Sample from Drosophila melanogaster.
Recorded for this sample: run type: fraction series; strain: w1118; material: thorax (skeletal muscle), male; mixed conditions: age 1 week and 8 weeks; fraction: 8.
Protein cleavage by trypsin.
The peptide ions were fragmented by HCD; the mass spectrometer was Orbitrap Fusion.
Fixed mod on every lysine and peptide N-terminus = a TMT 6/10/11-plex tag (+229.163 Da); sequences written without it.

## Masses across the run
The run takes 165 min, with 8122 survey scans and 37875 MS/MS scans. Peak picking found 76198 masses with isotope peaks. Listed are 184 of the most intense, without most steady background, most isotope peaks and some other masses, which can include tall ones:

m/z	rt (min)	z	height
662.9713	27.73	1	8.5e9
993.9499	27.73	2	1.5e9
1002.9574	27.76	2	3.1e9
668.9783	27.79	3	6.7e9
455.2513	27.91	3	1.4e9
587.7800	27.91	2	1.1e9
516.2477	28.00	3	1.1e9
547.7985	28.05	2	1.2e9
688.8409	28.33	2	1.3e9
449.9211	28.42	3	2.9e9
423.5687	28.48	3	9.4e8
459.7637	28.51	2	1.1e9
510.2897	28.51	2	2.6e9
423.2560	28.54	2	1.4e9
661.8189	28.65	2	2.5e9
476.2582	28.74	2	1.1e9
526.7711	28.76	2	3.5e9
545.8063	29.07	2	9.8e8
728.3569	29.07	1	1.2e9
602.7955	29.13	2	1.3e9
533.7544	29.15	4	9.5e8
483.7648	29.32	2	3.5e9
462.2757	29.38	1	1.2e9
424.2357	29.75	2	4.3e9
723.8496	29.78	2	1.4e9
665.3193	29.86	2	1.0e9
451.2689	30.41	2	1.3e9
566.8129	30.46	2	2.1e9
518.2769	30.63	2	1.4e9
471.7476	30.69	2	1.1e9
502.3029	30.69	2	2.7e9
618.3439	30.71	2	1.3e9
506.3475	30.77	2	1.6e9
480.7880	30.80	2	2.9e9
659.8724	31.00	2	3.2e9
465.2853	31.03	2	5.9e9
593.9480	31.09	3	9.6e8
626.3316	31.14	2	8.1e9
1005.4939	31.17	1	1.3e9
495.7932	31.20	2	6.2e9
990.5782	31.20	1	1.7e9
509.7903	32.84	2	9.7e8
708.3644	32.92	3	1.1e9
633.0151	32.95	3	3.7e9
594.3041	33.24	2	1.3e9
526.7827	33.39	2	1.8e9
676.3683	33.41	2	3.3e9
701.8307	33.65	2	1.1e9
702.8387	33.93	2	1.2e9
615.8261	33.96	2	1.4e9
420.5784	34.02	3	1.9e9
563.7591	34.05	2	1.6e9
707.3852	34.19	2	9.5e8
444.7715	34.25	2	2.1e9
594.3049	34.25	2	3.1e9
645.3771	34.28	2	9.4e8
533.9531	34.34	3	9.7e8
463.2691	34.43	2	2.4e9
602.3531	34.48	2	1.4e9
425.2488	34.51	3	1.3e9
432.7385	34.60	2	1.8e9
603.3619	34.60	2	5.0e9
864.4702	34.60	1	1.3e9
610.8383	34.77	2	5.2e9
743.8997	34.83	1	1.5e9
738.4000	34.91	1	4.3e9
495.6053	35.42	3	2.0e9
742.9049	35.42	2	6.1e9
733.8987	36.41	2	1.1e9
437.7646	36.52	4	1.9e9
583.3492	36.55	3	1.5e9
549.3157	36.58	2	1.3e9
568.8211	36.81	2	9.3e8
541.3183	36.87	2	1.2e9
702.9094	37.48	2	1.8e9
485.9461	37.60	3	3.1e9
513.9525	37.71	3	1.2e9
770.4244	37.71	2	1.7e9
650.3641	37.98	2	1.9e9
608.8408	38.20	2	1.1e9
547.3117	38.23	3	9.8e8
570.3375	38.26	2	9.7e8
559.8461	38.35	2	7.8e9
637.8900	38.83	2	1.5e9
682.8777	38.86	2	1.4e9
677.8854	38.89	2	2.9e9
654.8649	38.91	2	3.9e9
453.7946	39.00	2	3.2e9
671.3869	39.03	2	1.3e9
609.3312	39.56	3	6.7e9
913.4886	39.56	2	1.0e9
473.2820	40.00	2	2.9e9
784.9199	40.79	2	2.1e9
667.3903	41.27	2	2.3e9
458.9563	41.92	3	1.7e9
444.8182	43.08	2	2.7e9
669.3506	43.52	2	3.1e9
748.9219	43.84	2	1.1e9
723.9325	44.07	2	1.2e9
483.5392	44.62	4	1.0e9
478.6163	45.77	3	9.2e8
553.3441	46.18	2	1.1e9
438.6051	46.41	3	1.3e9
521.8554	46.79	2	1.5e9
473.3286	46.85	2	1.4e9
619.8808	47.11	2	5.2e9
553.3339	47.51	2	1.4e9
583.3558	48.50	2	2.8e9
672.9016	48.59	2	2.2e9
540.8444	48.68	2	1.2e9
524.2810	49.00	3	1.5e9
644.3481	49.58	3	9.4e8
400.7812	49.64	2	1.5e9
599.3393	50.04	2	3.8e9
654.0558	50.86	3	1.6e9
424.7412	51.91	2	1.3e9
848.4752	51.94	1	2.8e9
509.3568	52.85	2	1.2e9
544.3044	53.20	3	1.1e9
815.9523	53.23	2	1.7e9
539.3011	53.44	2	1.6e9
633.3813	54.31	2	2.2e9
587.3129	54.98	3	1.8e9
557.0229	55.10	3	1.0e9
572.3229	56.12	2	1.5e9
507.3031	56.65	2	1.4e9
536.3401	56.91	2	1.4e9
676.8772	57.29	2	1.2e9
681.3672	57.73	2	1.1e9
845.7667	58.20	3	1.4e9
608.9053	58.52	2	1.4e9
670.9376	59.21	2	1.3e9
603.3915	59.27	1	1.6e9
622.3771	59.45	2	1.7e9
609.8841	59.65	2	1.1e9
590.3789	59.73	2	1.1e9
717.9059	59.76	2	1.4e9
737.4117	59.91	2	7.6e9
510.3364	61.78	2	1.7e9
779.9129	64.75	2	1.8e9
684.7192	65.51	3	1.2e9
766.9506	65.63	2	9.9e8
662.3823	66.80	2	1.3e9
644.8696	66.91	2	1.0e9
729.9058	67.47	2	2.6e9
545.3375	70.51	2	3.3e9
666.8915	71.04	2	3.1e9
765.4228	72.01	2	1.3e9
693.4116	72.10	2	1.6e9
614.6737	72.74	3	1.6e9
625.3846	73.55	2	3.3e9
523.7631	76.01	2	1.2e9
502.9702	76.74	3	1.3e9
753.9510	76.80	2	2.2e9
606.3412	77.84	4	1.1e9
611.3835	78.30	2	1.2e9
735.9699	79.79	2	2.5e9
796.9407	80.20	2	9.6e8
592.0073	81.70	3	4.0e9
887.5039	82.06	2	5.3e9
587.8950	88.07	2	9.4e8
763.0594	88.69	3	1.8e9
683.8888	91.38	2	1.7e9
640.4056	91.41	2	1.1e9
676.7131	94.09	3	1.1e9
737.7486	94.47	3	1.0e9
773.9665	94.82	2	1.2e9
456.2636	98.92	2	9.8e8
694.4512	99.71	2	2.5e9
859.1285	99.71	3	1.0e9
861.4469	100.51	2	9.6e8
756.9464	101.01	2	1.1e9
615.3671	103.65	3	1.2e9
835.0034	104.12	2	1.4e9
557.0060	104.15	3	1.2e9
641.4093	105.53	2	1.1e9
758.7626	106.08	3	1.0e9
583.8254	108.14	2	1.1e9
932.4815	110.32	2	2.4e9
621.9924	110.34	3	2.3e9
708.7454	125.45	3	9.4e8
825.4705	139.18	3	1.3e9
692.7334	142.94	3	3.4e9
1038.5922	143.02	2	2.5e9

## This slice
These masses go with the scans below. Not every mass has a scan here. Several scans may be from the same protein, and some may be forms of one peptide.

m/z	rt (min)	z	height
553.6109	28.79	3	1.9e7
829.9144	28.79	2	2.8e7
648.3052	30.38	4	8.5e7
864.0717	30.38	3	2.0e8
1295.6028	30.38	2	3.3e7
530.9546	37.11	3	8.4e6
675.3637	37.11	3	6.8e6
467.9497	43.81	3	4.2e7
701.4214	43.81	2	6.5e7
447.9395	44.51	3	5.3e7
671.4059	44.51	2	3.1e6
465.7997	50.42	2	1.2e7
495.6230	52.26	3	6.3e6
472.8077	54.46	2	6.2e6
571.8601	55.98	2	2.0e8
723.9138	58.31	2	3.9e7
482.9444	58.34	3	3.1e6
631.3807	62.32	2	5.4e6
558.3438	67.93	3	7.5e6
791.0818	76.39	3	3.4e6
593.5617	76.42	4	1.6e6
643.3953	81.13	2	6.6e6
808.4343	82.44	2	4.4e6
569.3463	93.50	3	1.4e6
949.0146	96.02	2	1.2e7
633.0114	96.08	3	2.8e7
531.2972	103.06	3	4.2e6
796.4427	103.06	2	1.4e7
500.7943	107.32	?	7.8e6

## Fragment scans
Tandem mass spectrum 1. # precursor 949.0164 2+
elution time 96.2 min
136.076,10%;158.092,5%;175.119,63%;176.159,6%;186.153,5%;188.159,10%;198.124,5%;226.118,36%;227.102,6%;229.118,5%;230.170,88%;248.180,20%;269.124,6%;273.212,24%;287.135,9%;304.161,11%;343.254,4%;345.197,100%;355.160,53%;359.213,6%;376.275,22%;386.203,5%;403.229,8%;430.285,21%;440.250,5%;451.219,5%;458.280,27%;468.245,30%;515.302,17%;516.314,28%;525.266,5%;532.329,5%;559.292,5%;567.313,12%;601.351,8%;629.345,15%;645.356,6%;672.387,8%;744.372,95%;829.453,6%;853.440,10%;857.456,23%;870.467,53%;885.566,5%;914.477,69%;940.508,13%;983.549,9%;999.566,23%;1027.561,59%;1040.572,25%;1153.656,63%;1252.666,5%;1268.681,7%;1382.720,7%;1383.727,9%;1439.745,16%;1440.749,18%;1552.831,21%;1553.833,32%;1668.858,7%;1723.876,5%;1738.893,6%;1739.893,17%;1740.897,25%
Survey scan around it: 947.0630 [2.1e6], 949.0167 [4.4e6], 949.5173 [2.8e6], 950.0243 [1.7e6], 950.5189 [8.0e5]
Matched peaks: y1 +R 175.12, y2 +E 304.16, y3 +V 403.23, y4 +L 516.31, y5 +E 645.36, y7 +PQ 870.47, y8 +L 983.55, y9 +G 1040.57, y10 +L 1153.66, y11 +D 1268.68, y12 +N 1382.72, y13 +G 1439.75, y14 +L 1552.83, b1 +D 345.20, b2 +L 458.28, b3 +G 515.30, b4 +N 629.35, b5 +D 744.37, b6 +L 857.46, b7 +G 914.48, b8 +L 1027.56, b10 +PQ 1252.67, y1-NH3 158.09, y2-NH3 287.14, y3-NH3 386.20, y7-NH3 853.44, a2 430.29, a4 601.35, a8 999.57, p-NH3^2 940.51, internal-PQ-CO 198.12, internal-PQ 226.12, internal-DL 229.12, internal-PQE 355.16, internal-LPQE 468.25, internal-PQELV 567.31, intact tag 230.17, y12 iso1 1383.73, y13 iso1 1440.75, y14 iso1 1553.83
Assignment: DLGNDLGLPQELVER - high, 99%

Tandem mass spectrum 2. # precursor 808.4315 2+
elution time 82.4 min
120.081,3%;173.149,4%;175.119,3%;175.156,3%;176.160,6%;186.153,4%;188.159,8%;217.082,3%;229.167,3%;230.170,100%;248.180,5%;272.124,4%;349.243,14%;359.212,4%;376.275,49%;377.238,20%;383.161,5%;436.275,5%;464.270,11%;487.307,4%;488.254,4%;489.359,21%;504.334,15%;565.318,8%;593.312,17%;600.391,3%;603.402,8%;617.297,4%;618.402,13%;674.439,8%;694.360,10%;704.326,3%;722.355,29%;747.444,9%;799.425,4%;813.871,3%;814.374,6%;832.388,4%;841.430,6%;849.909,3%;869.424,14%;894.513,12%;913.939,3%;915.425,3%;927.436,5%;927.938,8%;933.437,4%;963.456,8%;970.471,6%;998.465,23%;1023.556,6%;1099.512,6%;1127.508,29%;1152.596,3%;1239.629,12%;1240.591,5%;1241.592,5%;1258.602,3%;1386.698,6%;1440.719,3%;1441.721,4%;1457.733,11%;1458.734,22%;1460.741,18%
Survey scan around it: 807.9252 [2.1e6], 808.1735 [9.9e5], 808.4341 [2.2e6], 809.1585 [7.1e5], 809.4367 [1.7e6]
Matched peaks: y1 +K 376.28, y2 +L 489.36, y3 +E 618.40, y4 +E 747.44, y5 +F 894.51, y6 +E 1023.56, y7 +E 1152.60, y8 +S 1239.63, b1 +F 377.24, b2 +S 464.27, b3 +E 593.31, b4 +E 722.36, b5 +F 869.42, b6 +E 998.47, b7 +E 1127.51, b8 +L 1240.59, y3-H2O 600.39, a1 349.24, a2 436.28, a3 565.32, a4 694.36, a5 841.43, a6 970.47, a7 1099.51, p-H2O^2 799.43, internal-SE 217.08, F immonium 120.08, intact tag 230.17, b8 iso1 1241.59
Assignment: FSEEFEELK - high, 99%

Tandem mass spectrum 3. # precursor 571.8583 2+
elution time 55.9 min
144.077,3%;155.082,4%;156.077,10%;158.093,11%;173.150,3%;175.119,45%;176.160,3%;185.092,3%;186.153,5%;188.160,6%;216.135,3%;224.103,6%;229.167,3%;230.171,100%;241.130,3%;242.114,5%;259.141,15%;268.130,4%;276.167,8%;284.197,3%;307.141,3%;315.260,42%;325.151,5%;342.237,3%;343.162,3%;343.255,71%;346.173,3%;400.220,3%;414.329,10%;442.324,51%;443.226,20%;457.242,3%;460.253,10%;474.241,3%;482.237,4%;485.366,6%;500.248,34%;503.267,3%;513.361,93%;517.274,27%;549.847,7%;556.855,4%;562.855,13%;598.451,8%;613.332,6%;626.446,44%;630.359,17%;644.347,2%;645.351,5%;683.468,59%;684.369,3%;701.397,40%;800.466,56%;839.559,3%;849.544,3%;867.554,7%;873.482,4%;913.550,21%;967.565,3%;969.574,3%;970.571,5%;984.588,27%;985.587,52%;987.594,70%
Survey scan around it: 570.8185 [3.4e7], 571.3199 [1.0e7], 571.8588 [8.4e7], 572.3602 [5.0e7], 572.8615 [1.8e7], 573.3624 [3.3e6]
Matched peaks: y1 +R 175.12, y2 +T 276.17, y4 +PS 460.25, y5 +G 517.27, y5^2 259.14, y6 +I 630.36, y7 +A 701.40, y8 +V 800.47, b1 +L 343.26, b2 +V 442.32, b3 +A 513.36, b4 +I 626.45, b5 +G 683.47, b7 +PS 867.55, y1-NH3 158.09, y3-NH3 346.17, y4-NH3 443.23, y5-NH3 500.25, y6-NH3 613.33, y7-NH3 684.37, b7-H2O 849.54, a1 315.26, a2 414.33, a3 485.37, a4 598.45, a7 839.56, p-H2O^2 562.86, internal-GP 155.08, internal-PS 185.09, internal-GPS-H2O 224.10, internal-GPS 242.11, internal-VAI 284.20, internal-GPST 343.16, intact tag 230.17
Assignment: LVAIGPSTR - high, 99%

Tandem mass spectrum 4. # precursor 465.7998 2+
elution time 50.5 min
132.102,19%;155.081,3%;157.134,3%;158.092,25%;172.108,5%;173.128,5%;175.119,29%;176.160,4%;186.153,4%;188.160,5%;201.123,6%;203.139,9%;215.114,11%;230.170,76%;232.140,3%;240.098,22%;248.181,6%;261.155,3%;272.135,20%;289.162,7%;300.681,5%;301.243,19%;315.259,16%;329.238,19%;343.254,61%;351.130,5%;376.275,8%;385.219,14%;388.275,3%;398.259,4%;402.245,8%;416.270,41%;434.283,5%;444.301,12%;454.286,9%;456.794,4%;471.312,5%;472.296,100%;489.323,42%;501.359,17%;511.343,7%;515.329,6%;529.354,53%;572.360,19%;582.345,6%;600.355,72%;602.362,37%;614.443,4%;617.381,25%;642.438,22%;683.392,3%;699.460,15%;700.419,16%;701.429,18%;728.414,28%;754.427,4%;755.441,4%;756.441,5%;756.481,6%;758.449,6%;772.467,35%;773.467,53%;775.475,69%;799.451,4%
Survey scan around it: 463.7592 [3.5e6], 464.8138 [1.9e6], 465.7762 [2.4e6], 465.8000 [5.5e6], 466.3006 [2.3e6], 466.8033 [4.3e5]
Matched peaks: y1 +R 175.12, y2 +G 232.14, y3 +G 289.16, y4 +L 402.25, y5 +I 515.33, y6 +S 602.36, b1 +V 329.24, b2 +S 416.27, b3 +I 529.35, b4 +L 642.44, b5 +G 699.46, b6 +G 756.48, y1-NH3 158.09, y2-NH3 215.11, y3-NH3 272.14, y4-NH3 385.22, b2-H2O 398.26, b3-H2O 511.34, a1 301.24, a2 388.28, a3 501.36, a4 614.44, p-H2O^2 456.79, intact tag 230.17
Assignment: VSILGGR - high, 99%

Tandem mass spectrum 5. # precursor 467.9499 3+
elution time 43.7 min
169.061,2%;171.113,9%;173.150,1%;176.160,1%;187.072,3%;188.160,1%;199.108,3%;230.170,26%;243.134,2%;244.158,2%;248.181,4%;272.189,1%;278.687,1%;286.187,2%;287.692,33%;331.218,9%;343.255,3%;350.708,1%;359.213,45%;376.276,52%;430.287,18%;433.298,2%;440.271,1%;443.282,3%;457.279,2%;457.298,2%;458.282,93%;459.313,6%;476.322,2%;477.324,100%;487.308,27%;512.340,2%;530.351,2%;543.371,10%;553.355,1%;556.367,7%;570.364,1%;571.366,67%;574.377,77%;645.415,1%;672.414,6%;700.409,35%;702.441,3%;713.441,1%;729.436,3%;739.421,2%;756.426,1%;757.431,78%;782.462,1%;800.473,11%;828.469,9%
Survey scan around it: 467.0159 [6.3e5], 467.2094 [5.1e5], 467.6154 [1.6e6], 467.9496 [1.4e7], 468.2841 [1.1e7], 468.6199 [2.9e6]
Matched peaks: y1 +K 376.28, y2 +T 477.32, y3 +P 574.38, y3^2 287.69, y4 +A 645.42, y5 +G 702.44, b1 +E 359.21, b2 +V 458.28, b3 +I 571.37, b4 +E 700.41, b5 +G 757.43, b6 +A 828.47, y2-H2O 459.31, y3-H2O 556.37, y3-H2O^2 278.69, b2-H2O 440.27, b3-H2O 553.36, b5-H2O 739.42, a1 331.22, a2 430.29, a3 543.37, a4 672.41, a5 729.44, a6 800.47, internal-EG-H2O 169.06, internal-PT-CO 171.11, internal-EG 187.07, internal-PT 199.11, internal-IE 243.13, intact tag 230.17
Assignment: EVIEGAPTK - high, 99%

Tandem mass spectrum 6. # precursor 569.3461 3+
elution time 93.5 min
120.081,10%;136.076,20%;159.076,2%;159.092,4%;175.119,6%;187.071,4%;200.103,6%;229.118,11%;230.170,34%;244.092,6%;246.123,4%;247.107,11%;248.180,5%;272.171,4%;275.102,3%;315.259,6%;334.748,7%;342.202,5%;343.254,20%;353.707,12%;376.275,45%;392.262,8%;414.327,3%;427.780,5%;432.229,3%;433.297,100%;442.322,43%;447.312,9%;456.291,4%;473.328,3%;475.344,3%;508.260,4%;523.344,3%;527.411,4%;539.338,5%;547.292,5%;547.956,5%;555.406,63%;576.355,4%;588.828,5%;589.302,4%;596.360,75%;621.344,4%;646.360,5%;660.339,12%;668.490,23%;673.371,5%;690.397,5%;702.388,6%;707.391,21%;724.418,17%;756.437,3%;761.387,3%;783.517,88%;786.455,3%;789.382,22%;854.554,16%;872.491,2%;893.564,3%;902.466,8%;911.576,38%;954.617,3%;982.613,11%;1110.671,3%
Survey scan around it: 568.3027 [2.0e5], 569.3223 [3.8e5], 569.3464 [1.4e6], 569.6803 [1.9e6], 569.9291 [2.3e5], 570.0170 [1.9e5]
Matched peaks: y1 +K 376.28, y2 +G 433.30, y3 +Y 596.36, y4 +Q 724.42, b1 +I 343.25, b2 +V 442.32, b3 +I 555.41, b4 +L 668.49, b5 +D 783.52, b6 +A 854.55, b7 +G 911.58, b8 +A 982.61, b9 +Q 1110.67, y4-NH3 707.39, b7-H2O 893.56, a1 315.26, a2 414.33, a3 527.41, a8 954.62, internal-DA-CO 159.08, internal-DA 187.07, internal-AQ 200.10, internal-LD 229.12, internal-DAG 244.09, internal-ILD 342.20, Y immonium 136.08, intact tag 230.17
Assignment: IVILDAGAQYGK - high, 99%

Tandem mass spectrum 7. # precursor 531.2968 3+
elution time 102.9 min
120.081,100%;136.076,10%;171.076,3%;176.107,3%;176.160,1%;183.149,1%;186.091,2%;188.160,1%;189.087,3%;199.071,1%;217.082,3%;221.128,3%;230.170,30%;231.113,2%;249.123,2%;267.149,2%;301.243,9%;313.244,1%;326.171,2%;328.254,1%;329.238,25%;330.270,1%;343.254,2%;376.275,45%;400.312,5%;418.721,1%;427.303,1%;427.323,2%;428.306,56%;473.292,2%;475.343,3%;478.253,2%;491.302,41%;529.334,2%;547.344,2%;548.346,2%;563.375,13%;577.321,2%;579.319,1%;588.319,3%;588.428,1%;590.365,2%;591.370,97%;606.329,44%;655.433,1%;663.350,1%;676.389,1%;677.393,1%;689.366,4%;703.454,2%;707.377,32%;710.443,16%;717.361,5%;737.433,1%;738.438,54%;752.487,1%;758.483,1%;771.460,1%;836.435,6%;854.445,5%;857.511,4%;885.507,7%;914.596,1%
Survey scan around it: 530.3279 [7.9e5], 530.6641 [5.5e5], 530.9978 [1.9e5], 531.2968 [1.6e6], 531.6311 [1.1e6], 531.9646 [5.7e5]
Matched peaks: y1 +K 376.28, y2 +D 491.30, y3 +D 606.33, y4 +T 707.38, y5 +F 854.45, b1 +V 329.24, b2 +V 428.31, b3 +Y 591.37, b4 +F 738.44, b5 +F 885.51, y2-H2O 473.29, y3-H2O 588.32, y4-H2O 689.37, y5-H2O 836.44, y5-H2O^2 418.72, a1 301.24, a2 400.31, a3 563.38, a4 710.44, a5 857.51, internal-TD-CO 189.09, internal-TD-H2O 199.07, internal-TD 217.08, internal-FT-CO 221.13, internal-FT-H2O 231.11, internal-FT 249.12, F immonium 120.08, Y immonium 136.08, intact tag 230.17
Assignment: VVYFFTDDK - high, 99%

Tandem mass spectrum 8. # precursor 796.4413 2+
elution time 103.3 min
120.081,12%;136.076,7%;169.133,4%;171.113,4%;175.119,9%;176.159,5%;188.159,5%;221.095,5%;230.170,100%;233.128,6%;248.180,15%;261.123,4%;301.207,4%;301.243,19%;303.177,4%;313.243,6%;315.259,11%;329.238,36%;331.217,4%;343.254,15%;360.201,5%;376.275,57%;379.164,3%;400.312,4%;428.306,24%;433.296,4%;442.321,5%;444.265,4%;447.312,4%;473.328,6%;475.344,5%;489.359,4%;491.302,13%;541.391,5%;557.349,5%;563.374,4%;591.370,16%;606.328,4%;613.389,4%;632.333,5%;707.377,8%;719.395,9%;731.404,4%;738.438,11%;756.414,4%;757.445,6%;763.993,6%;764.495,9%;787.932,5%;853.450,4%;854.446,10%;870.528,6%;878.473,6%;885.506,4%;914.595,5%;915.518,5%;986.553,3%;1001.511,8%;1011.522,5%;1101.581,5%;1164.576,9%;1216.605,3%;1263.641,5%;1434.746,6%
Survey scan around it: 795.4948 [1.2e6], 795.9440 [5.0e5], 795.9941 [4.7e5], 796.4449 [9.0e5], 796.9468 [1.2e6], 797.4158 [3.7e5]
Same neutral mass as scan 7, at another charge and at about the same time. The peaks in common include scan 7's b3, b4, b5, y1, y2, y3, y4 and y5.
Matched peaks: y1 +K 376.28, y2 +D 491.30, y3 +D 606.33, y4 +T 707.38, y5 +F 854.45, y6 +F 1001.51, y7 +Y 1164.58, y8 +V 1263.64, b1 +V 329.24, b2 +V 428.31, b3 +Y 591.37, b4 +F 738.44, b5 +F 885.51, b6 +T 986.55, b7 +D 1101.58, b8 +D 1216.61, a1 301.24, a2 400.31, a3 563.37, p-NH3^2 787.93, F immonium 120.08, Y immonium 136.08, intact tag 230.17
Assignment: VVYFFTDDK - high, 99%

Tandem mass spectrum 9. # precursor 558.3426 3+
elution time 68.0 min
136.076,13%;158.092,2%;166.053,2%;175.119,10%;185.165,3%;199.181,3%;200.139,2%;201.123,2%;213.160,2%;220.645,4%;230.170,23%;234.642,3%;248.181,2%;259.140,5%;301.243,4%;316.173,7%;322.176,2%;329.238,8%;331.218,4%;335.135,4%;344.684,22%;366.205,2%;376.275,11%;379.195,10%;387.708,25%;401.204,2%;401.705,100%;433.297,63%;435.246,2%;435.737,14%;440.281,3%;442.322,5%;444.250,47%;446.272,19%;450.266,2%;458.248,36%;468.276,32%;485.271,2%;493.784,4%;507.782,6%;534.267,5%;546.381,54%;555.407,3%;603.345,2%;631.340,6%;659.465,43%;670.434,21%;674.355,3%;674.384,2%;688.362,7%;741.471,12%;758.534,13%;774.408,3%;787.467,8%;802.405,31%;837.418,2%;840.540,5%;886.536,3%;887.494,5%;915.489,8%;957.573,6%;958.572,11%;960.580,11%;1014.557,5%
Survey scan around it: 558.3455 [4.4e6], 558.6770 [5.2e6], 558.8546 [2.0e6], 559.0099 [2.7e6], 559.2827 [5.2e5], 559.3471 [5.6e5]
Matched peaks: y1 +K 376.28, y2 +G 433.30, y3 +L 546.38, y4 +I 659.47, y5 +V 758.53, b1 +T 331.22, b2 +H 468.28, b2^2 234.64, b3 +Y 631.34, b3^2 316.17, b4 +G 688.36, b4^2 344.68, b5 +N 802.41, b5^2 401.71, b6 +I 915.49, b6^2 458.25, b7 +V 1014.56, b7^2 507.78, b2-H2O 450.27, a2 440.28, a3 603.35, a5 774.41, a6 887.49, internal-IV-CO 185.17, internal-IV 213.16, internal-YGN 335.14, Y immonium 136.08, intact tag 230.17
Assignment: THYGNIVILGK - high, 99%
Likely co-fragmented peptide: VLIDAVTR/2 at m/z 558.35, with y1 175.12, b2 442.32, y4 446.27, b3 555.41, b4 670.43, y6 674.38, b5 741.47, y7 787.47, b6 840.54

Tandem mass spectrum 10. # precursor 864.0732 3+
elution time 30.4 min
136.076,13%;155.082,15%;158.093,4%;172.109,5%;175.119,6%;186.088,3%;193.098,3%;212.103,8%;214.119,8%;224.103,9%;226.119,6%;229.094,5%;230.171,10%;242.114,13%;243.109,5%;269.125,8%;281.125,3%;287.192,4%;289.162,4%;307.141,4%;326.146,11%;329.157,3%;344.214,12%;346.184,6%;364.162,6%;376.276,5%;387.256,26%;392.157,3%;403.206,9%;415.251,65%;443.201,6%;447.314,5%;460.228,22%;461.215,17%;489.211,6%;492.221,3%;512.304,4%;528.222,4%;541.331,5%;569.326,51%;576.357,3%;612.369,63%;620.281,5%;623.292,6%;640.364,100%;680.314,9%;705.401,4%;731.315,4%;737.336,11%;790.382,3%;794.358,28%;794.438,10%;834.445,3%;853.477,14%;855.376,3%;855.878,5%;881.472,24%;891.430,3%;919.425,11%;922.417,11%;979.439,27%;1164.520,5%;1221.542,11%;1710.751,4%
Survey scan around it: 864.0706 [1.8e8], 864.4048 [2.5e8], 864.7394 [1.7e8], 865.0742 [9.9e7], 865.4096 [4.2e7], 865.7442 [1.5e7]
Matched peaks: y1 +R 175.12, y3 +GG 289.16, y4 +G 346.18, y5 +G 403.21, y6 +G 460.23, y7 +Y 623.29, y8 +G 680.31, y9 +G 737.34, y10 +G 794.36, y12 +GA 922.42, y13 +G 979.44, y15 +GQ 1164.52, y16 +G 1221.54, y22^2 855.38, b1 +G 287.19, b2 +G 344.21, b3 +A 415.25, b4 +P 512.30, b5 +G 569.33, b6 +A 640.36, b8 +PG 794.44, b9 +S 881.47, y1-NH3 158.09, y4-NH3 329.16, y6-NH3 443.20, a3 387.26, a5 541.33, a6 612.37, a9 853.48, internal-PG 155.08, internal-GQ 186.09, internal-PGG 212.10, internal-PGS-H2O 224.10, internal-GAP 226.12, internal-GGGG 229.09, internal-PGS 242.11, internal-GGQ 243.11, internal-PGGG 269.13, internal-PGGGG 326.15, internal-PGGGGY 489.21, Y immonium 136.08, intact tag 230.17, y22^2 iso1 855.88
Assignment: GGAPGAPGSPGGGGYGGQGGAGGGYGGGGGR - high, 99%

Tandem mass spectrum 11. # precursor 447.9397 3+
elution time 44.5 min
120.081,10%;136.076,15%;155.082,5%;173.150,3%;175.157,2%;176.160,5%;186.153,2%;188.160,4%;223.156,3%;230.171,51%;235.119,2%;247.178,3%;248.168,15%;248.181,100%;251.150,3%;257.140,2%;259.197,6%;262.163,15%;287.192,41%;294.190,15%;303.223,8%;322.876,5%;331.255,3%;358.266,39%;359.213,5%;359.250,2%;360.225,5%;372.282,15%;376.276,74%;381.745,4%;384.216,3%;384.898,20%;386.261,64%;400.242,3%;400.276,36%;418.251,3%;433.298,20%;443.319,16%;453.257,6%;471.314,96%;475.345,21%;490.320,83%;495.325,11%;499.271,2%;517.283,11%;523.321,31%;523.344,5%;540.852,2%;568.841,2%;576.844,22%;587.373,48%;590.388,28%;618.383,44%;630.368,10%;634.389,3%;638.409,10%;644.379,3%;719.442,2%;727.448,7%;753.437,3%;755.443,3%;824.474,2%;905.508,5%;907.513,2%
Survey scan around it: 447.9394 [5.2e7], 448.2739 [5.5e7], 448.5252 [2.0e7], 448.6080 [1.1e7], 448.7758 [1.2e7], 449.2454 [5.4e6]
Matched peaks: y1 +K 376.28, y2 +G 433.30, y3 +G 490.32, y4 +P 587.37, y4^2 294.19, b1 +G 287.19, b2 +L 400.28, b3 +A 471.31, b4 +F 618.38, b5 +H 755.44, y1-H2O 358.27, y1-NH3 359.25, a1 259.20, a2 372.28, a3 443.32, a4 590.39, a5 727.45, internal-PG 155.08, internal-HP 235.12, F immonium 120.08, intact tag 230.17
Assignment: GLAFHPGGK - high, 99%

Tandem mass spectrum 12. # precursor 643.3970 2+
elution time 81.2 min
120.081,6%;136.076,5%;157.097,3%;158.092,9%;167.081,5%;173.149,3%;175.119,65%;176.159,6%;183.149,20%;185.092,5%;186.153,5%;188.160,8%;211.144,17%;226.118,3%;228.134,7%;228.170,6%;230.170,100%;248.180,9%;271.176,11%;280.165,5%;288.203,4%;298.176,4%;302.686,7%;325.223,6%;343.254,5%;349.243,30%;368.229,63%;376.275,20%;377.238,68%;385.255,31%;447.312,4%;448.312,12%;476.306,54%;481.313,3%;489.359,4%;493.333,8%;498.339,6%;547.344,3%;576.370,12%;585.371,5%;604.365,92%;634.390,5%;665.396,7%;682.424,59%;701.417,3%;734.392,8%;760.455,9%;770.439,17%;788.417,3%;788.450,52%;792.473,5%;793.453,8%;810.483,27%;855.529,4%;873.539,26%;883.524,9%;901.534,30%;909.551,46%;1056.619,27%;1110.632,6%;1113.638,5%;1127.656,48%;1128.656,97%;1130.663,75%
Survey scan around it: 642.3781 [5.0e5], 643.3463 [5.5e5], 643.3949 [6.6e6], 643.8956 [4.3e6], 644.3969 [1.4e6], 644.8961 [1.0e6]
Matched peaks: y1 +R 175.12, y2 +L 288.20, y3 +P 385.26, y4 +I 498.34, y5 +S 585.37, y6 +P 682.42, y7 +Q 810.48, y8 +V 909.55, b1 +F 377.24, b2 +V 476.31, b3 +Q 604.37, b4 +P 701.42, b5 +S 788.45, b6 +I 901.53, y1-NH3 158.09, y2-NH3 271.18, y3-NH3 368.23, y4-NH3 481.31, y6-NH3 665.40, y7-H2O 792.47, y7-NH3 793.45, b5-H2O 770.44, b6-H2O 883.52, a1 349.24, a2 448.31, a3 576.37, a5 760.46, a6 873.54, p-H2O^2 634.39, internal-PS-CO 157.10, internal-PS-H2O 167.08, internal-IP-CO 183.15, internal-PS 185.09, internal-IP 211.14, internal-QP 226.12, internal-VQ 228.13, internal-PSI-H2O 280.17, internal-PSI 298.18, F immonium 120.08, intact tag 230.17
Assignment: FVQPSIPLR - high, 99%

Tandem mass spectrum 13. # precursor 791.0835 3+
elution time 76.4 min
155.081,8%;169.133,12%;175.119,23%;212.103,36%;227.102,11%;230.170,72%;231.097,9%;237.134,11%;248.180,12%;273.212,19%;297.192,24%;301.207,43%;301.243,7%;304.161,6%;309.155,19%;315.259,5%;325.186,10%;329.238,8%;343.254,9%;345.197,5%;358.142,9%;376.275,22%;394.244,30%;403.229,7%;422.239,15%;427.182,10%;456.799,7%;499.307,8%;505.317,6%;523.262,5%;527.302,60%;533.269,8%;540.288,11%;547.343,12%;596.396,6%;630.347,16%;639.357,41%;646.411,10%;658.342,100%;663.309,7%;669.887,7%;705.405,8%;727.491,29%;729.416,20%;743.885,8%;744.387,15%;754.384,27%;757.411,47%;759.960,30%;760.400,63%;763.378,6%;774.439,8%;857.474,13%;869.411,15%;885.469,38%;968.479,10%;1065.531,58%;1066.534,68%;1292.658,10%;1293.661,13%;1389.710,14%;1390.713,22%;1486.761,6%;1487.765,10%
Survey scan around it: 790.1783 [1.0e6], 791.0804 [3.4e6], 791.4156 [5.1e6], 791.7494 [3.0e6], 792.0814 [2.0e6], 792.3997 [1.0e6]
Matched peaks: y1 +R 175.12, y2 +E 304.16, y3 +V 403.23, y4 +H 540.29, y5 +V 639.36, y6 +D 754.38, y7 +D 869.41, y8 +V 968.48, y9 +P 1065.53, y9^2 533.27, y12 +GGL 1292.66, y13 +P 1389.71, y14 +P 1486.76, y14^2 743.89, b1 +A 301.21, b3 +PE 527.30, b4 +M 658.34, b5 +V 757.41, b6 +Q 885.47, y4-NH3 523.26, a1 273.21, a3 499.31, a4 630.35, a5 729.42, a6 857.47, internal-PG 155.08, internal-PGG 212.10, internal-PE 227.10, internal-VH 237.13, internal-PPGG 309.16, internal-VQP 325.19, internal-PEM 358.14, internal-VQPP 422.24, internal-PVDD 427.18, internal-PVDDVH 663.31, intact tag 230.17, y9 iso1 1066.53, y12 iso1 1293.66, y13 iso1 1390.71
Assignment: APEMVQPPGGLPVDDVHVER - high, 99%

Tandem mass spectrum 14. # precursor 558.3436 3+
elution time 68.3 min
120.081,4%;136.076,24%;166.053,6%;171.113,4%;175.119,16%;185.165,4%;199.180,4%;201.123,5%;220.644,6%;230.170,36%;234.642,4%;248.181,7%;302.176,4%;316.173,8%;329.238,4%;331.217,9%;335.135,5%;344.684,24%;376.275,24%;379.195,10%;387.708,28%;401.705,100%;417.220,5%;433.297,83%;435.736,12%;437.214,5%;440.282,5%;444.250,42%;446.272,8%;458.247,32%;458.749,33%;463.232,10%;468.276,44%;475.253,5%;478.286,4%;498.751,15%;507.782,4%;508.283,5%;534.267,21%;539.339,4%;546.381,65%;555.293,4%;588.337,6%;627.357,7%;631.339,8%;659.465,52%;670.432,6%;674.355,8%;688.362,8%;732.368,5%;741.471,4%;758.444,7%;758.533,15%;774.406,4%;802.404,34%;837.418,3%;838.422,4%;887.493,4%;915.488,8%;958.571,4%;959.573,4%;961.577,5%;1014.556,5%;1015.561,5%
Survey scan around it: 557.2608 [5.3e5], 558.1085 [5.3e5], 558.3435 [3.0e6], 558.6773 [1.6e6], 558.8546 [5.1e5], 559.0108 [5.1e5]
Same precursor as scan 9 and at about the same time. Shared peaks include that scan's b6^2, b7, b7^2, y1, y2, y3, y4 and y5.
Matched peaks: y1 +K 376.28, y2 +G 433.30, y3 +L 546.38, y4 +I 659.47, y5 +V 758.53, b1 +T 331.22, b2 +H 468.28, b2^2 234.64, b3 +Y 631.34, b3^2 316.17, b4 +G 688.36, b4^2 344.68, b5 +N 802.40, b5^2 401.71, b6 +I 915.49, b6^2 458.25, b7 +V 1014.56, b7^2 507.78, a2 440.28, a5 774.41, a6 887.49, internal-LG 171.11, internal-YGN 335.14, Y immonium 136.08, intact tag 230.17, b6^2 iso1 458.75, b7^2 iso1 508.28, b7 iso1 1015.56
Assignment: THYGNIVILGK - high, 99%

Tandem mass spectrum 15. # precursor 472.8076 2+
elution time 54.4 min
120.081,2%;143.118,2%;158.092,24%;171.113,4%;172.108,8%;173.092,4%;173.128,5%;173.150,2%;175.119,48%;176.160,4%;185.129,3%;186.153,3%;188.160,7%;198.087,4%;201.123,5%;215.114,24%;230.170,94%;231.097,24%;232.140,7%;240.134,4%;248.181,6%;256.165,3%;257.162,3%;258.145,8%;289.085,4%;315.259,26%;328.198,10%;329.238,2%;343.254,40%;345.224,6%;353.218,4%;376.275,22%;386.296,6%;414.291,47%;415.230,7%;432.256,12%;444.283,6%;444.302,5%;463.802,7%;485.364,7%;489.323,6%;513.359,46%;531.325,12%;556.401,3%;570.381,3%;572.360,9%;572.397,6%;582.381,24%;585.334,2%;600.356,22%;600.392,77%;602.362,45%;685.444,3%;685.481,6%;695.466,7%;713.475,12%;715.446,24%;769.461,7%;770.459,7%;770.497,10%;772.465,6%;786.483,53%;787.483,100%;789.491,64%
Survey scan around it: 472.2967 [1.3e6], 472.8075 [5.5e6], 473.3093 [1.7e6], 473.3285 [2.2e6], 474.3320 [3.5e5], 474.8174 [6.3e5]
Matched peaks: y1 +R 175.12, y2 +G 232.14, y3 +L 345.22, y4 +S 432.26, y5 +V 531.33, y6 +A 602.36, b1 +L 343.25, b2 +A 414.29, b3 +V 513.36, b4 +S 600.39, b5 +L 713.48, b6 +G 770.50, y1-NH3 158.09, y2-NH3 215.11, y3-NH3 328.20, y4-NH3 415.23, y5-H2O^2 257.16, y6-NH3 585.33, b4-H2O 582.38, b5-H2O 695.47, a1 315.26, a2 386.30, a3 485.36, a4 572.40, a5 685.48, p-H2O^2 463.80, internal-AV-CO 143.12, internal-AV 171.11, internal-SL-CO 173.13, internal-SL 201.12, internal-AVS-H2O 240.13, internal-AVS 258.15, intact tag 230.17
Assignment: LAVSLGR - fairly high, 95%

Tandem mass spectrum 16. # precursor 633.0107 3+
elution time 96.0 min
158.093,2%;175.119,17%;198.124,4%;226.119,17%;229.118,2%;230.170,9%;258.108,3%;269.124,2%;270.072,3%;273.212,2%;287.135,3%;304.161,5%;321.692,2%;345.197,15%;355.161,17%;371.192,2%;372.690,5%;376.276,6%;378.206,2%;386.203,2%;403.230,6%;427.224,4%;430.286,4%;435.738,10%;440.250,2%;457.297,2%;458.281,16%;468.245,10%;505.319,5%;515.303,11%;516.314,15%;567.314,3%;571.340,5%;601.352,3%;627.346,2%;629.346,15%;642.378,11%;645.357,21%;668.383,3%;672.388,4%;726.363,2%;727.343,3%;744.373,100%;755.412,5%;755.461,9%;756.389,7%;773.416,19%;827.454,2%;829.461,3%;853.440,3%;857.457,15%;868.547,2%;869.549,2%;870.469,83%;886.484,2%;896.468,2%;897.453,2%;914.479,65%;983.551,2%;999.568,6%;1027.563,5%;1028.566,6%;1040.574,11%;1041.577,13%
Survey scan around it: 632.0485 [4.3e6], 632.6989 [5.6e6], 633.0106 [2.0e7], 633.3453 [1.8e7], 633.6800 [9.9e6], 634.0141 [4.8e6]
The same neutral mass as scan 1, in a different charge state and at about the same time. Shared peaks include scan 1's y1, y2, y3, y4, y5, y7, y8 and y9.
Matched peaks: y1 +R 175.12, y2 +E 304.16, y3 +V 403.23, y4 +L 516.31, y5 +E 645.36, y6 +Q 773.42, y7 +P 870.47, y7^2 435.74, y8 +L 983.55, y9 +G 1040.57, b1 +D 345.20, b2 +L 458.28, b3 +G 515.30, b4 +N 629.35, b5 +D 744.37, b6 +L 857.46, b7 +G 914.48, b8 +L 1027.56, y1-NH3 158.09, y2-NH3 287.14, y3-NH3 386.20, y6-H2O 755.41, y6-NH3 756.39, y6-H2O^2 378.21, y7-NH3 853.44, y7-NH3^2 427.22, b5-H2O 726.36, b5-NH3 727.34, b7-H2O 896.47, b7-NH3 897.45, a2 430.29, a4 601.35, a6 829.46, a7 886.48, a8 999.57, internal-PQ-CO 198.12, internal-PQ 226.12, internal-DL 229.12, internal-QE 258.11, internal-PQE 355.16, internal-QEL 371.19, internal-LPQE 468.25, internal-PQELV 567.31, intact tag 230.17, b8 iso1 1028.57, y9 iso1 1041.58
Assignment: DLGNDLGLPQELVER - high, 99%

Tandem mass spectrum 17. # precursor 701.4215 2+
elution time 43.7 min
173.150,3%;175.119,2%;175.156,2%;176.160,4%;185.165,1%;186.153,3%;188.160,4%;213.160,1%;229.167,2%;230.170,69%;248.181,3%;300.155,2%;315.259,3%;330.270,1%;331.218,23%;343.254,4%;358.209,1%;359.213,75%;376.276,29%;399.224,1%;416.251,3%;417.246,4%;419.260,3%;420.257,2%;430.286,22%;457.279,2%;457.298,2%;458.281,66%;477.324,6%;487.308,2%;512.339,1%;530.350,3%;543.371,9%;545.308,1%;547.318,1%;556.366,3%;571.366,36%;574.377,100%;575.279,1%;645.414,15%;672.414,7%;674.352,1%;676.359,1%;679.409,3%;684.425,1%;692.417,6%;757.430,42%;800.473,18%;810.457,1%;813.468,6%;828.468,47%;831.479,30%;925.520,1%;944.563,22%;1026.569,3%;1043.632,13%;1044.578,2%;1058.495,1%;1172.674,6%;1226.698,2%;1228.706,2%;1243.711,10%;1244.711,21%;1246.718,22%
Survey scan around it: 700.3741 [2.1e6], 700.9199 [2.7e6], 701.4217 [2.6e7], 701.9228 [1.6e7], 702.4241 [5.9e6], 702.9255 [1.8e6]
The same neutral mass as scan 5, in a different charge state and at about the same time. The peaks in common include that scan's b2, b3, b5, b6, y1, y2, y3 and y4.
Matched peaks: y1 +K 376.28, y2 +T 477.32, y3 +P 574.38, y4 +A 645.41, y6 +EG 831.48, y7 +I 944.56, y8 +V 1043.63, b1 +E 359.21, b2 +V 458.28, b3 +I 571.37, b5 +EG 757.43, b6 +A 828.47, b7 +P 925.52, b8 +T 1026.57, y3-H2O 556.37, y5-H2O 684.43, y6-H2O 813.47, b6-H2O 810.46, a1 331.22, a2 430.29, a3 543.37, a6 800.47, p-H2O^2 692.42, internal-VI-CO 185.17, internal-VI 213.16, internal-IEG 300.16, internal-VIEG 399.22, intact tag 230.17
Assignment: EVIEGAPTK - high, 99%

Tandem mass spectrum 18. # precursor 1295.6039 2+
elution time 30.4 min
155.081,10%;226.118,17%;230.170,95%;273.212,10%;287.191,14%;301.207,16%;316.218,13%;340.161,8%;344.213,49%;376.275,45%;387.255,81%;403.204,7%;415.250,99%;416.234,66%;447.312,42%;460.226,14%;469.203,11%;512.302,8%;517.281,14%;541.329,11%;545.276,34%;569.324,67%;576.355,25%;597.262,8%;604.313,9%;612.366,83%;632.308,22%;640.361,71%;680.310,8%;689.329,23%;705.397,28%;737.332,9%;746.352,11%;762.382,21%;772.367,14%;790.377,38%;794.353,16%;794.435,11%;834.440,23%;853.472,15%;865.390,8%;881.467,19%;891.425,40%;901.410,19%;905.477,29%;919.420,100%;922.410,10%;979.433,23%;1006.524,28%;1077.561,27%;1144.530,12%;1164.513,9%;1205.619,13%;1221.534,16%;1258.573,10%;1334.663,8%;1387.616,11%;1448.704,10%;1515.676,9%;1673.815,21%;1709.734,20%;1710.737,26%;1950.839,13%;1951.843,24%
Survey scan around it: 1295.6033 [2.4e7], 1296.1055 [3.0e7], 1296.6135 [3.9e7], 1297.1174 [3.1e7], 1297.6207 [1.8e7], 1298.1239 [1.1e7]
The same neutral mass as scan 10, in a different charge state and at about the same time. Shared peaks include that scan's y6, y8, y9, y10, y12, y13, y15 and y16.
Matched peaks: y5 403.20, y6 +G 460.23, y8 +GY 680.31, y9 +G 737.33, y10 +G 794.35, y11 +A 865.39, y12 +G 922.41, y13 +G 979.43, y15 +GQ 1164.51, y16 +G 1221.53, y22 1709.73, y25 +PGS 1950.84, b1 +G 287.19, b2 +G 344.21, b3 +A 415.25, b4 +P 512.30, b5 +G 569.32, b6 +A 640.36, b8 +PG 794.44, b9 +S 881.47, a2 316.22, a3 387.26, a5 541.33, a6 612.37, a9 853.47, internal-GAP 226.12, intact tag 230.17, y22 iso1 1710.74, y25 iso1 1951.84
Assignment: GGAPGAPGSPGGGGYGGQGGAGGGYGGGGGR - high, 99%

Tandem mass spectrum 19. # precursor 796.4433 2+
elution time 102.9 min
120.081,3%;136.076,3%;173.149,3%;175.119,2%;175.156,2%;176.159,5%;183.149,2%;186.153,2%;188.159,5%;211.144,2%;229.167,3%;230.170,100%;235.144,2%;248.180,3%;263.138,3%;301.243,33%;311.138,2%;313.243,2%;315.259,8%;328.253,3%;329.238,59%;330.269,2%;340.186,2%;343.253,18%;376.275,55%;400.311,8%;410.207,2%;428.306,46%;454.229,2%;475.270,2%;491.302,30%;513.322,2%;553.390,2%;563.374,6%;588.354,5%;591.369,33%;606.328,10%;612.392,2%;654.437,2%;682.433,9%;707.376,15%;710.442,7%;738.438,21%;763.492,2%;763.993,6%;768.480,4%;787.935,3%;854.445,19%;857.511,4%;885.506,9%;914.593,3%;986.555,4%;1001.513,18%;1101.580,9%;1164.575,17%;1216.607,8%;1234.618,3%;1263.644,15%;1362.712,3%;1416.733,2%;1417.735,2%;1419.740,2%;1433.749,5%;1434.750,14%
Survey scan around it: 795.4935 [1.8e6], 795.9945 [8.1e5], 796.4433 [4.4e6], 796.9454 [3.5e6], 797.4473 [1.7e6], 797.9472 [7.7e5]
The same neutral mass as scan 7, in a different charge state and at about the same time. The peaks in common include that scan's b3, b4, b5, y1, y2, y3, y4 and y5.
Matched peaks: y1 +K 376.28, y2 +D 491.30, y3 +D 606.33, y4 +T 707.38, y5 +F 854.45, y6 +F 1001.51, y7 +Y 1164.58, y8 +V 1263.64, b1 +V 329.24, b2 +V 428.31, b3 +Y 591.37, b4 +F 738.44, b5 +F 885.51, b6 +T 986.56, b7 +D 1101.58, b8 +D 1216.61, a1 301.24, a2 400.31, a3 563.37, a4 710.44, a5 857.51, p-NH3^2 787.94, internal-VY-CO 235.14, internal-VY 263.14, internal-YF 311.14, internal-VYF 410.21, F immonium 120.08, Y immonium 136.08, intact tag 230.17
Assignment: VVYFFTDDK - high, 99%

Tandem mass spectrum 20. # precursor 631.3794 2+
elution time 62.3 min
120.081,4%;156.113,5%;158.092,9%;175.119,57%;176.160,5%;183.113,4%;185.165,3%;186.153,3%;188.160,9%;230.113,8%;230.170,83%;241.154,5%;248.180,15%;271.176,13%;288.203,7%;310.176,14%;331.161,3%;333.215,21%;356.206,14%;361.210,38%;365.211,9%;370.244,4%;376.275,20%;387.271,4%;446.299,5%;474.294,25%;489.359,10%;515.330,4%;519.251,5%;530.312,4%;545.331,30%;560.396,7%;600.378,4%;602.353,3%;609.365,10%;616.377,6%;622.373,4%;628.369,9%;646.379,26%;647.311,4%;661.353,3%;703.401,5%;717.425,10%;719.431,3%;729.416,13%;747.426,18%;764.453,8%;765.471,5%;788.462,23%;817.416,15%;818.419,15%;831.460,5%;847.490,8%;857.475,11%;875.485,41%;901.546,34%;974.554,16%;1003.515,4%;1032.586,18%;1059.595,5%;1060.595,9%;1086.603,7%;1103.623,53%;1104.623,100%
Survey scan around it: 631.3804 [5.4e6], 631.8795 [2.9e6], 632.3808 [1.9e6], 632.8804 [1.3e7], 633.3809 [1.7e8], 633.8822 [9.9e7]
Matched peaks: y1 +R 175.12, y2 +L 288.20, y3 +V 387.27, y4 +Q 515.33, y5 +T 616.38, y6 +T 717.43, y7 +A 788.46, y8 +L 901.55, b1 +M 361.21, b2 +L 474.29, b3 +A 545.33, b4 +T 646.38, b5 +T 747.43, b6 +Q 875.49, b7 +V 974.55, y1-NH3 158.09, y2-NH3 271.18, y3-NH3 370.24, b4-H2O 628.37, b5-H2O 729.42, b6-H2O 857.48, a1 333.22, a2 446.30, a5 719.43, a6 847.49, p-H2O^2 622.37, internal-TQ 230.11, internal-TTQ 331.16, intact tag 230.17
Assignment: MLATTQVLR - high, 99%

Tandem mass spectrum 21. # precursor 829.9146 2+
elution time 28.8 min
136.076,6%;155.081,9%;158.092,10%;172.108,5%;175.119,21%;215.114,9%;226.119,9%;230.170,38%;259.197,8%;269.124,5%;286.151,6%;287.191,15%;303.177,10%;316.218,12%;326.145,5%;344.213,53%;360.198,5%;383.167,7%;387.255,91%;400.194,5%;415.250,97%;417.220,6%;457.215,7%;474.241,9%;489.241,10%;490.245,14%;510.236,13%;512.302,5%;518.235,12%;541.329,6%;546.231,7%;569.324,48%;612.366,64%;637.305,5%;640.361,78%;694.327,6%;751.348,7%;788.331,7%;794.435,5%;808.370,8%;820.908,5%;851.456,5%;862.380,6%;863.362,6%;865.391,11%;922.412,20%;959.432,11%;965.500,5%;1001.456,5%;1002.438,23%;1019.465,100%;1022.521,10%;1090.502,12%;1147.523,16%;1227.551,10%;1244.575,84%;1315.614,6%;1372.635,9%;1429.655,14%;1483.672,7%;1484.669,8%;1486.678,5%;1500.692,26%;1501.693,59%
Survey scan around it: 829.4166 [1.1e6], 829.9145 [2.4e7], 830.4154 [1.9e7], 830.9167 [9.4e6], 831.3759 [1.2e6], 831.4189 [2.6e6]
Matched peaks: y1 +R 175.12, y3 +AG 303.18, y4 +G 360.20, y5 +G 417.22, y6 +G 474.24, y7 +Y 637.31, y8 +G 694.33, y9 +G 751.35, y10 +G 808.37, y11 +G 865.39, y12 +G 922.41, y13 +P 1019.47, y13^2 510.24, y14 +A 1090.50, y15 +G 1147.52, y16 +P 1244.58, y17 +A 1315.61, y18 +G 1372.64, b1 +G 287.19, b2 +G 344.21, b3 +A 415.25, b4 +P 512.30, b5 +G 569.32, b6 +A 640.36, b8 +PG 794.44, b9 +G 851.46, b11 +GG 965.50, b12 +G 1022.52, y1-NH3 158.09, y2-NH3 215.11, y3-NH3 286.15, y5-NH3 400.19, y6-NH3 457.22, y13-NH3 1002.44, y16-NH3 1227.55, a1 259.20, a2 316.22, a3 387.26, a5 541.33, a6 612.37, p-H2O^2 820.91, internal-PG 155.08, internal-GAP 226.12, internal-PGGG 269.12, internal-PGGGG 326.15, internal-PGGGGG 383.17, Y immonium 136.08, intact tag 230.17
Assignment: GGAPGAPGGGGGYGGGAGR - high, 99%

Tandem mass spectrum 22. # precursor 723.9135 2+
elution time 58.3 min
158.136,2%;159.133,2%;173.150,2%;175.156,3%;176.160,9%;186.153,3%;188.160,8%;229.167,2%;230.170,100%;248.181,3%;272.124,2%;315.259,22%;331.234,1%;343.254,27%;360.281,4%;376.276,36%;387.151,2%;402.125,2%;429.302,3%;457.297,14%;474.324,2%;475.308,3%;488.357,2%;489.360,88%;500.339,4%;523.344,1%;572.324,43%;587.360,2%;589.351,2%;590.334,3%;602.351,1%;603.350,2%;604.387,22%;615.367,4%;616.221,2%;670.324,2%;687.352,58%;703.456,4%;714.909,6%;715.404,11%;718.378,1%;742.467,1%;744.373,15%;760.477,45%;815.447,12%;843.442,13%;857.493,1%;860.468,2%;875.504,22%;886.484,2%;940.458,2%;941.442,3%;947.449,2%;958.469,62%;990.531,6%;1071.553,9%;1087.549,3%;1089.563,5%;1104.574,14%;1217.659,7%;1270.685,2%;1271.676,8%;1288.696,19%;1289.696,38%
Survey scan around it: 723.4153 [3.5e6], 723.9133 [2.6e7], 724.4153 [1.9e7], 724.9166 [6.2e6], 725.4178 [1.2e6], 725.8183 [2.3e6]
Matched peaks: y1 +K 376.28, y2 +L 489.36, y3 +D 604.39, y4 +V 703.46, y5 +G 760.48, y6 +D 875.50, y7 +D 990.53, y8 +N 1104.57, b1 +L 343.25, b2 +N 457.30, b3 +D 572.32, b4 +D 687.35, b5 +G 744.37, b6 +V 843.44, b7 +D 958.47, b8 +L 1071.55, y3-NH3 587.36, y5-H2O 742.47, y6-H2O 857.49, y8-NH3 1087.55, b4-NH3 670.32, b7-H2O 940.46, b7-NH3 941.44, a1 315.26, a2 429.30, a6 815.45, p-H2O^2 714.91, p-NH3^2 715.40, internal-DGV 272.12, internal-DDGV 387.15, internal-NDDG 402.13, intact tag 230.17
Assignment: LNDDGVDLK - high, 99%

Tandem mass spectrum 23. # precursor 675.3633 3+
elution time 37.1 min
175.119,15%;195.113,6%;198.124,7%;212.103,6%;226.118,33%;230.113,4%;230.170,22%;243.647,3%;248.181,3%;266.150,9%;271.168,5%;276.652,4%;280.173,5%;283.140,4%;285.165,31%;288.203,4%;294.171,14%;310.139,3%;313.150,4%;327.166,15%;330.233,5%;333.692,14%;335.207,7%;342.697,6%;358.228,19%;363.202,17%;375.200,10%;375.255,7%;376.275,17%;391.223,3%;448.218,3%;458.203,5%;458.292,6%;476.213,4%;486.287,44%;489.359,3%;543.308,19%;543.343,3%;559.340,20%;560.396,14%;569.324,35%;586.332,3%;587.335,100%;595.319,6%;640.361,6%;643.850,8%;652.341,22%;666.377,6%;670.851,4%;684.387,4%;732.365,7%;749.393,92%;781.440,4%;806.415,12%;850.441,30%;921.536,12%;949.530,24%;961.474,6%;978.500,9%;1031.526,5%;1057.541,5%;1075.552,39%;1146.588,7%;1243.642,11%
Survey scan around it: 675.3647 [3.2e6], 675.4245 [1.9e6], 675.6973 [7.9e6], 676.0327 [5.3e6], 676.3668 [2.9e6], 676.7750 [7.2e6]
Matched peaks: y1 +R 175.12, y5 595.32, y6 +G 652.34, y7 +P 749.39, y7^2 375.20, y8 +T 850.44, y9 +Q 978.50, y10 +P 1075.55, y11 +A 1146.59, y12 +P 1243.64, y13^2 +P 670.85, b1 +Q 358.23, b2 +Q 486.29, b3 +T 587.34, b4 +P 684.39, b5 +P 781.44, b7 +PA 949.53, y7-NH3 732.37, y9-NH3 961.47, y10-H2O 1057.54, b3-H2O 569.32, b4-H2O 666.38, a1 330.23, a2 458.29, a3 559.34, a7 921.54, internal-PP 195.11, internal-PQ-CO 198.12, internal-PGG 212.10, internal-PQ 226.12, internal-QT 230.11, internal-PPA 266.15, internal-TPGG 313.15, internal-QTP 327.17, internal-PPPA 363.20, internal-PGGTY 476.21, intact tag 230.17
Assignment: QQTPPPAPQTPGGTYVR - high, 99%

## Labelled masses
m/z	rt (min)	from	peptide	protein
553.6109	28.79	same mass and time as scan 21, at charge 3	GGAPGAPGGGGGYGGGAGR	Cpr47Ef
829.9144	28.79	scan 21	GGAPGAPGGGGGYGGGAGR	Cpr47Ef
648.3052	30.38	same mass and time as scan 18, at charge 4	GGAPGAPGSPGGGGYGGQGGAGGGYGGGGGR	Cpr47Ef
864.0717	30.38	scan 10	GGAPGAPGSPGGGGYGGQGGAGGGYGGGGGR	Cpr47Ef
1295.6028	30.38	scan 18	GGAPGAPGSPGGGGYGGQGGAGGGYGGGGGR	Cpr47Ef
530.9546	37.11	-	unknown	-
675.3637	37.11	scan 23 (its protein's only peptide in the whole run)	QQTPPPAPQTPGGTYVR	stv (rests on one peptide)
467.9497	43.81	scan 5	EVIEGAPTK	Lis-1
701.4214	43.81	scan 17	EVIEGAPTK	Lis-1
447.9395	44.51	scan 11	GLAFHPGGK	Lis-1
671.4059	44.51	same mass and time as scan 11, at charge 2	GLAFHPGGK	Lis-1
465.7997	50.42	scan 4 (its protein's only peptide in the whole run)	VSILGGR	Fatty acyl-CoA reductase (D9PTW2) (rests on one peptide)
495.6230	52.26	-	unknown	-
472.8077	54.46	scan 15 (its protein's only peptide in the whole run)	LAVSLGR	RH19136p (Q8SY93) (rests on one peptide)
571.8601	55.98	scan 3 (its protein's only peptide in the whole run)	LVAIGPSTR	Uros1 (rests on one peptide)
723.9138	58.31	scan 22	LNDDGVDLK	LD15494p (Q9VTD9)
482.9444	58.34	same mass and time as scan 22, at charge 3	LNDDGVDLK	LD15494p (Q9VTD9)
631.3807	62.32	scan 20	MLATTQVLR	LD15494p (Q9VTD9)
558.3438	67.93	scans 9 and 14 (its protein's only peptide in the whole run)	THYGNIVILGK	faf (rests on one peptide)
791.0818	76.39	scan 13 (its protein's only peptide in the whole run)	APEMVQPPGGLPVDDVHVER	Uncharacterized protein, isoform A (A1Z765) (rests on one peptide)
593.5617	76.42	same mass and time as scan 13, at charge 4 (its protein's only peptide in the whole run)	APEMVQPPGGLPVDDVHVER	Uncharacterized protein, isoform A (A1Z765) (rests on one peptide)
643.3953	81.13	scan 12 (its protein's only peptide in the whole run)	FVQPSIPLR	vsg (rests on one peptide)
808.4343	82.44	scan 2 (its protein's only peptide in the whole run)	FSEEFEELK	Ptp10D (rests on one peptide)
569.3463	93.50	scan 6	IVILDAGAQYGK	bur
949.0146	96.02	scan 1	DLGNDLGLPQELVER	bur
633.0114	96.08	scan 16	DLGNDLGLPQELVER	bur
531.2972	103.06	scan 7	VVYFFTDDK	nst
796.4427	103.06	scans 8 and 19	VVYFFTDDK	nst
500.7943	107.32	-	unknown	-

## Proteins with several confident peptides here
- Scans 1, 6 and 16: 2 peptides of GMP synthase (glutamine-hydrolyzing) (bur, Q8WSN4). These scans cover residues 19-30 and 410-424 of its 720 residues.
- Scans 5, 11 and 17: 2 peptides of Lissencephaly-1 homolog (Lis-1, Q7KNS3). These scans cover residues 78-86 and 344-352 of its 411 residues.
- Scans 10, 18 and 21: 2 peptides of Cuticular protein 47Ef, isoform D (Cpr47Ef, A0A0B4JCR2). These scans cover residues 392-422 and 458-476 of its 601 residues.
- Scans 20 and 22: 2 peptides of LD15494p (Dmel\CG6321, Q9VTD9). These scans cover residues 149-157 and 320-328 of its 418 residues.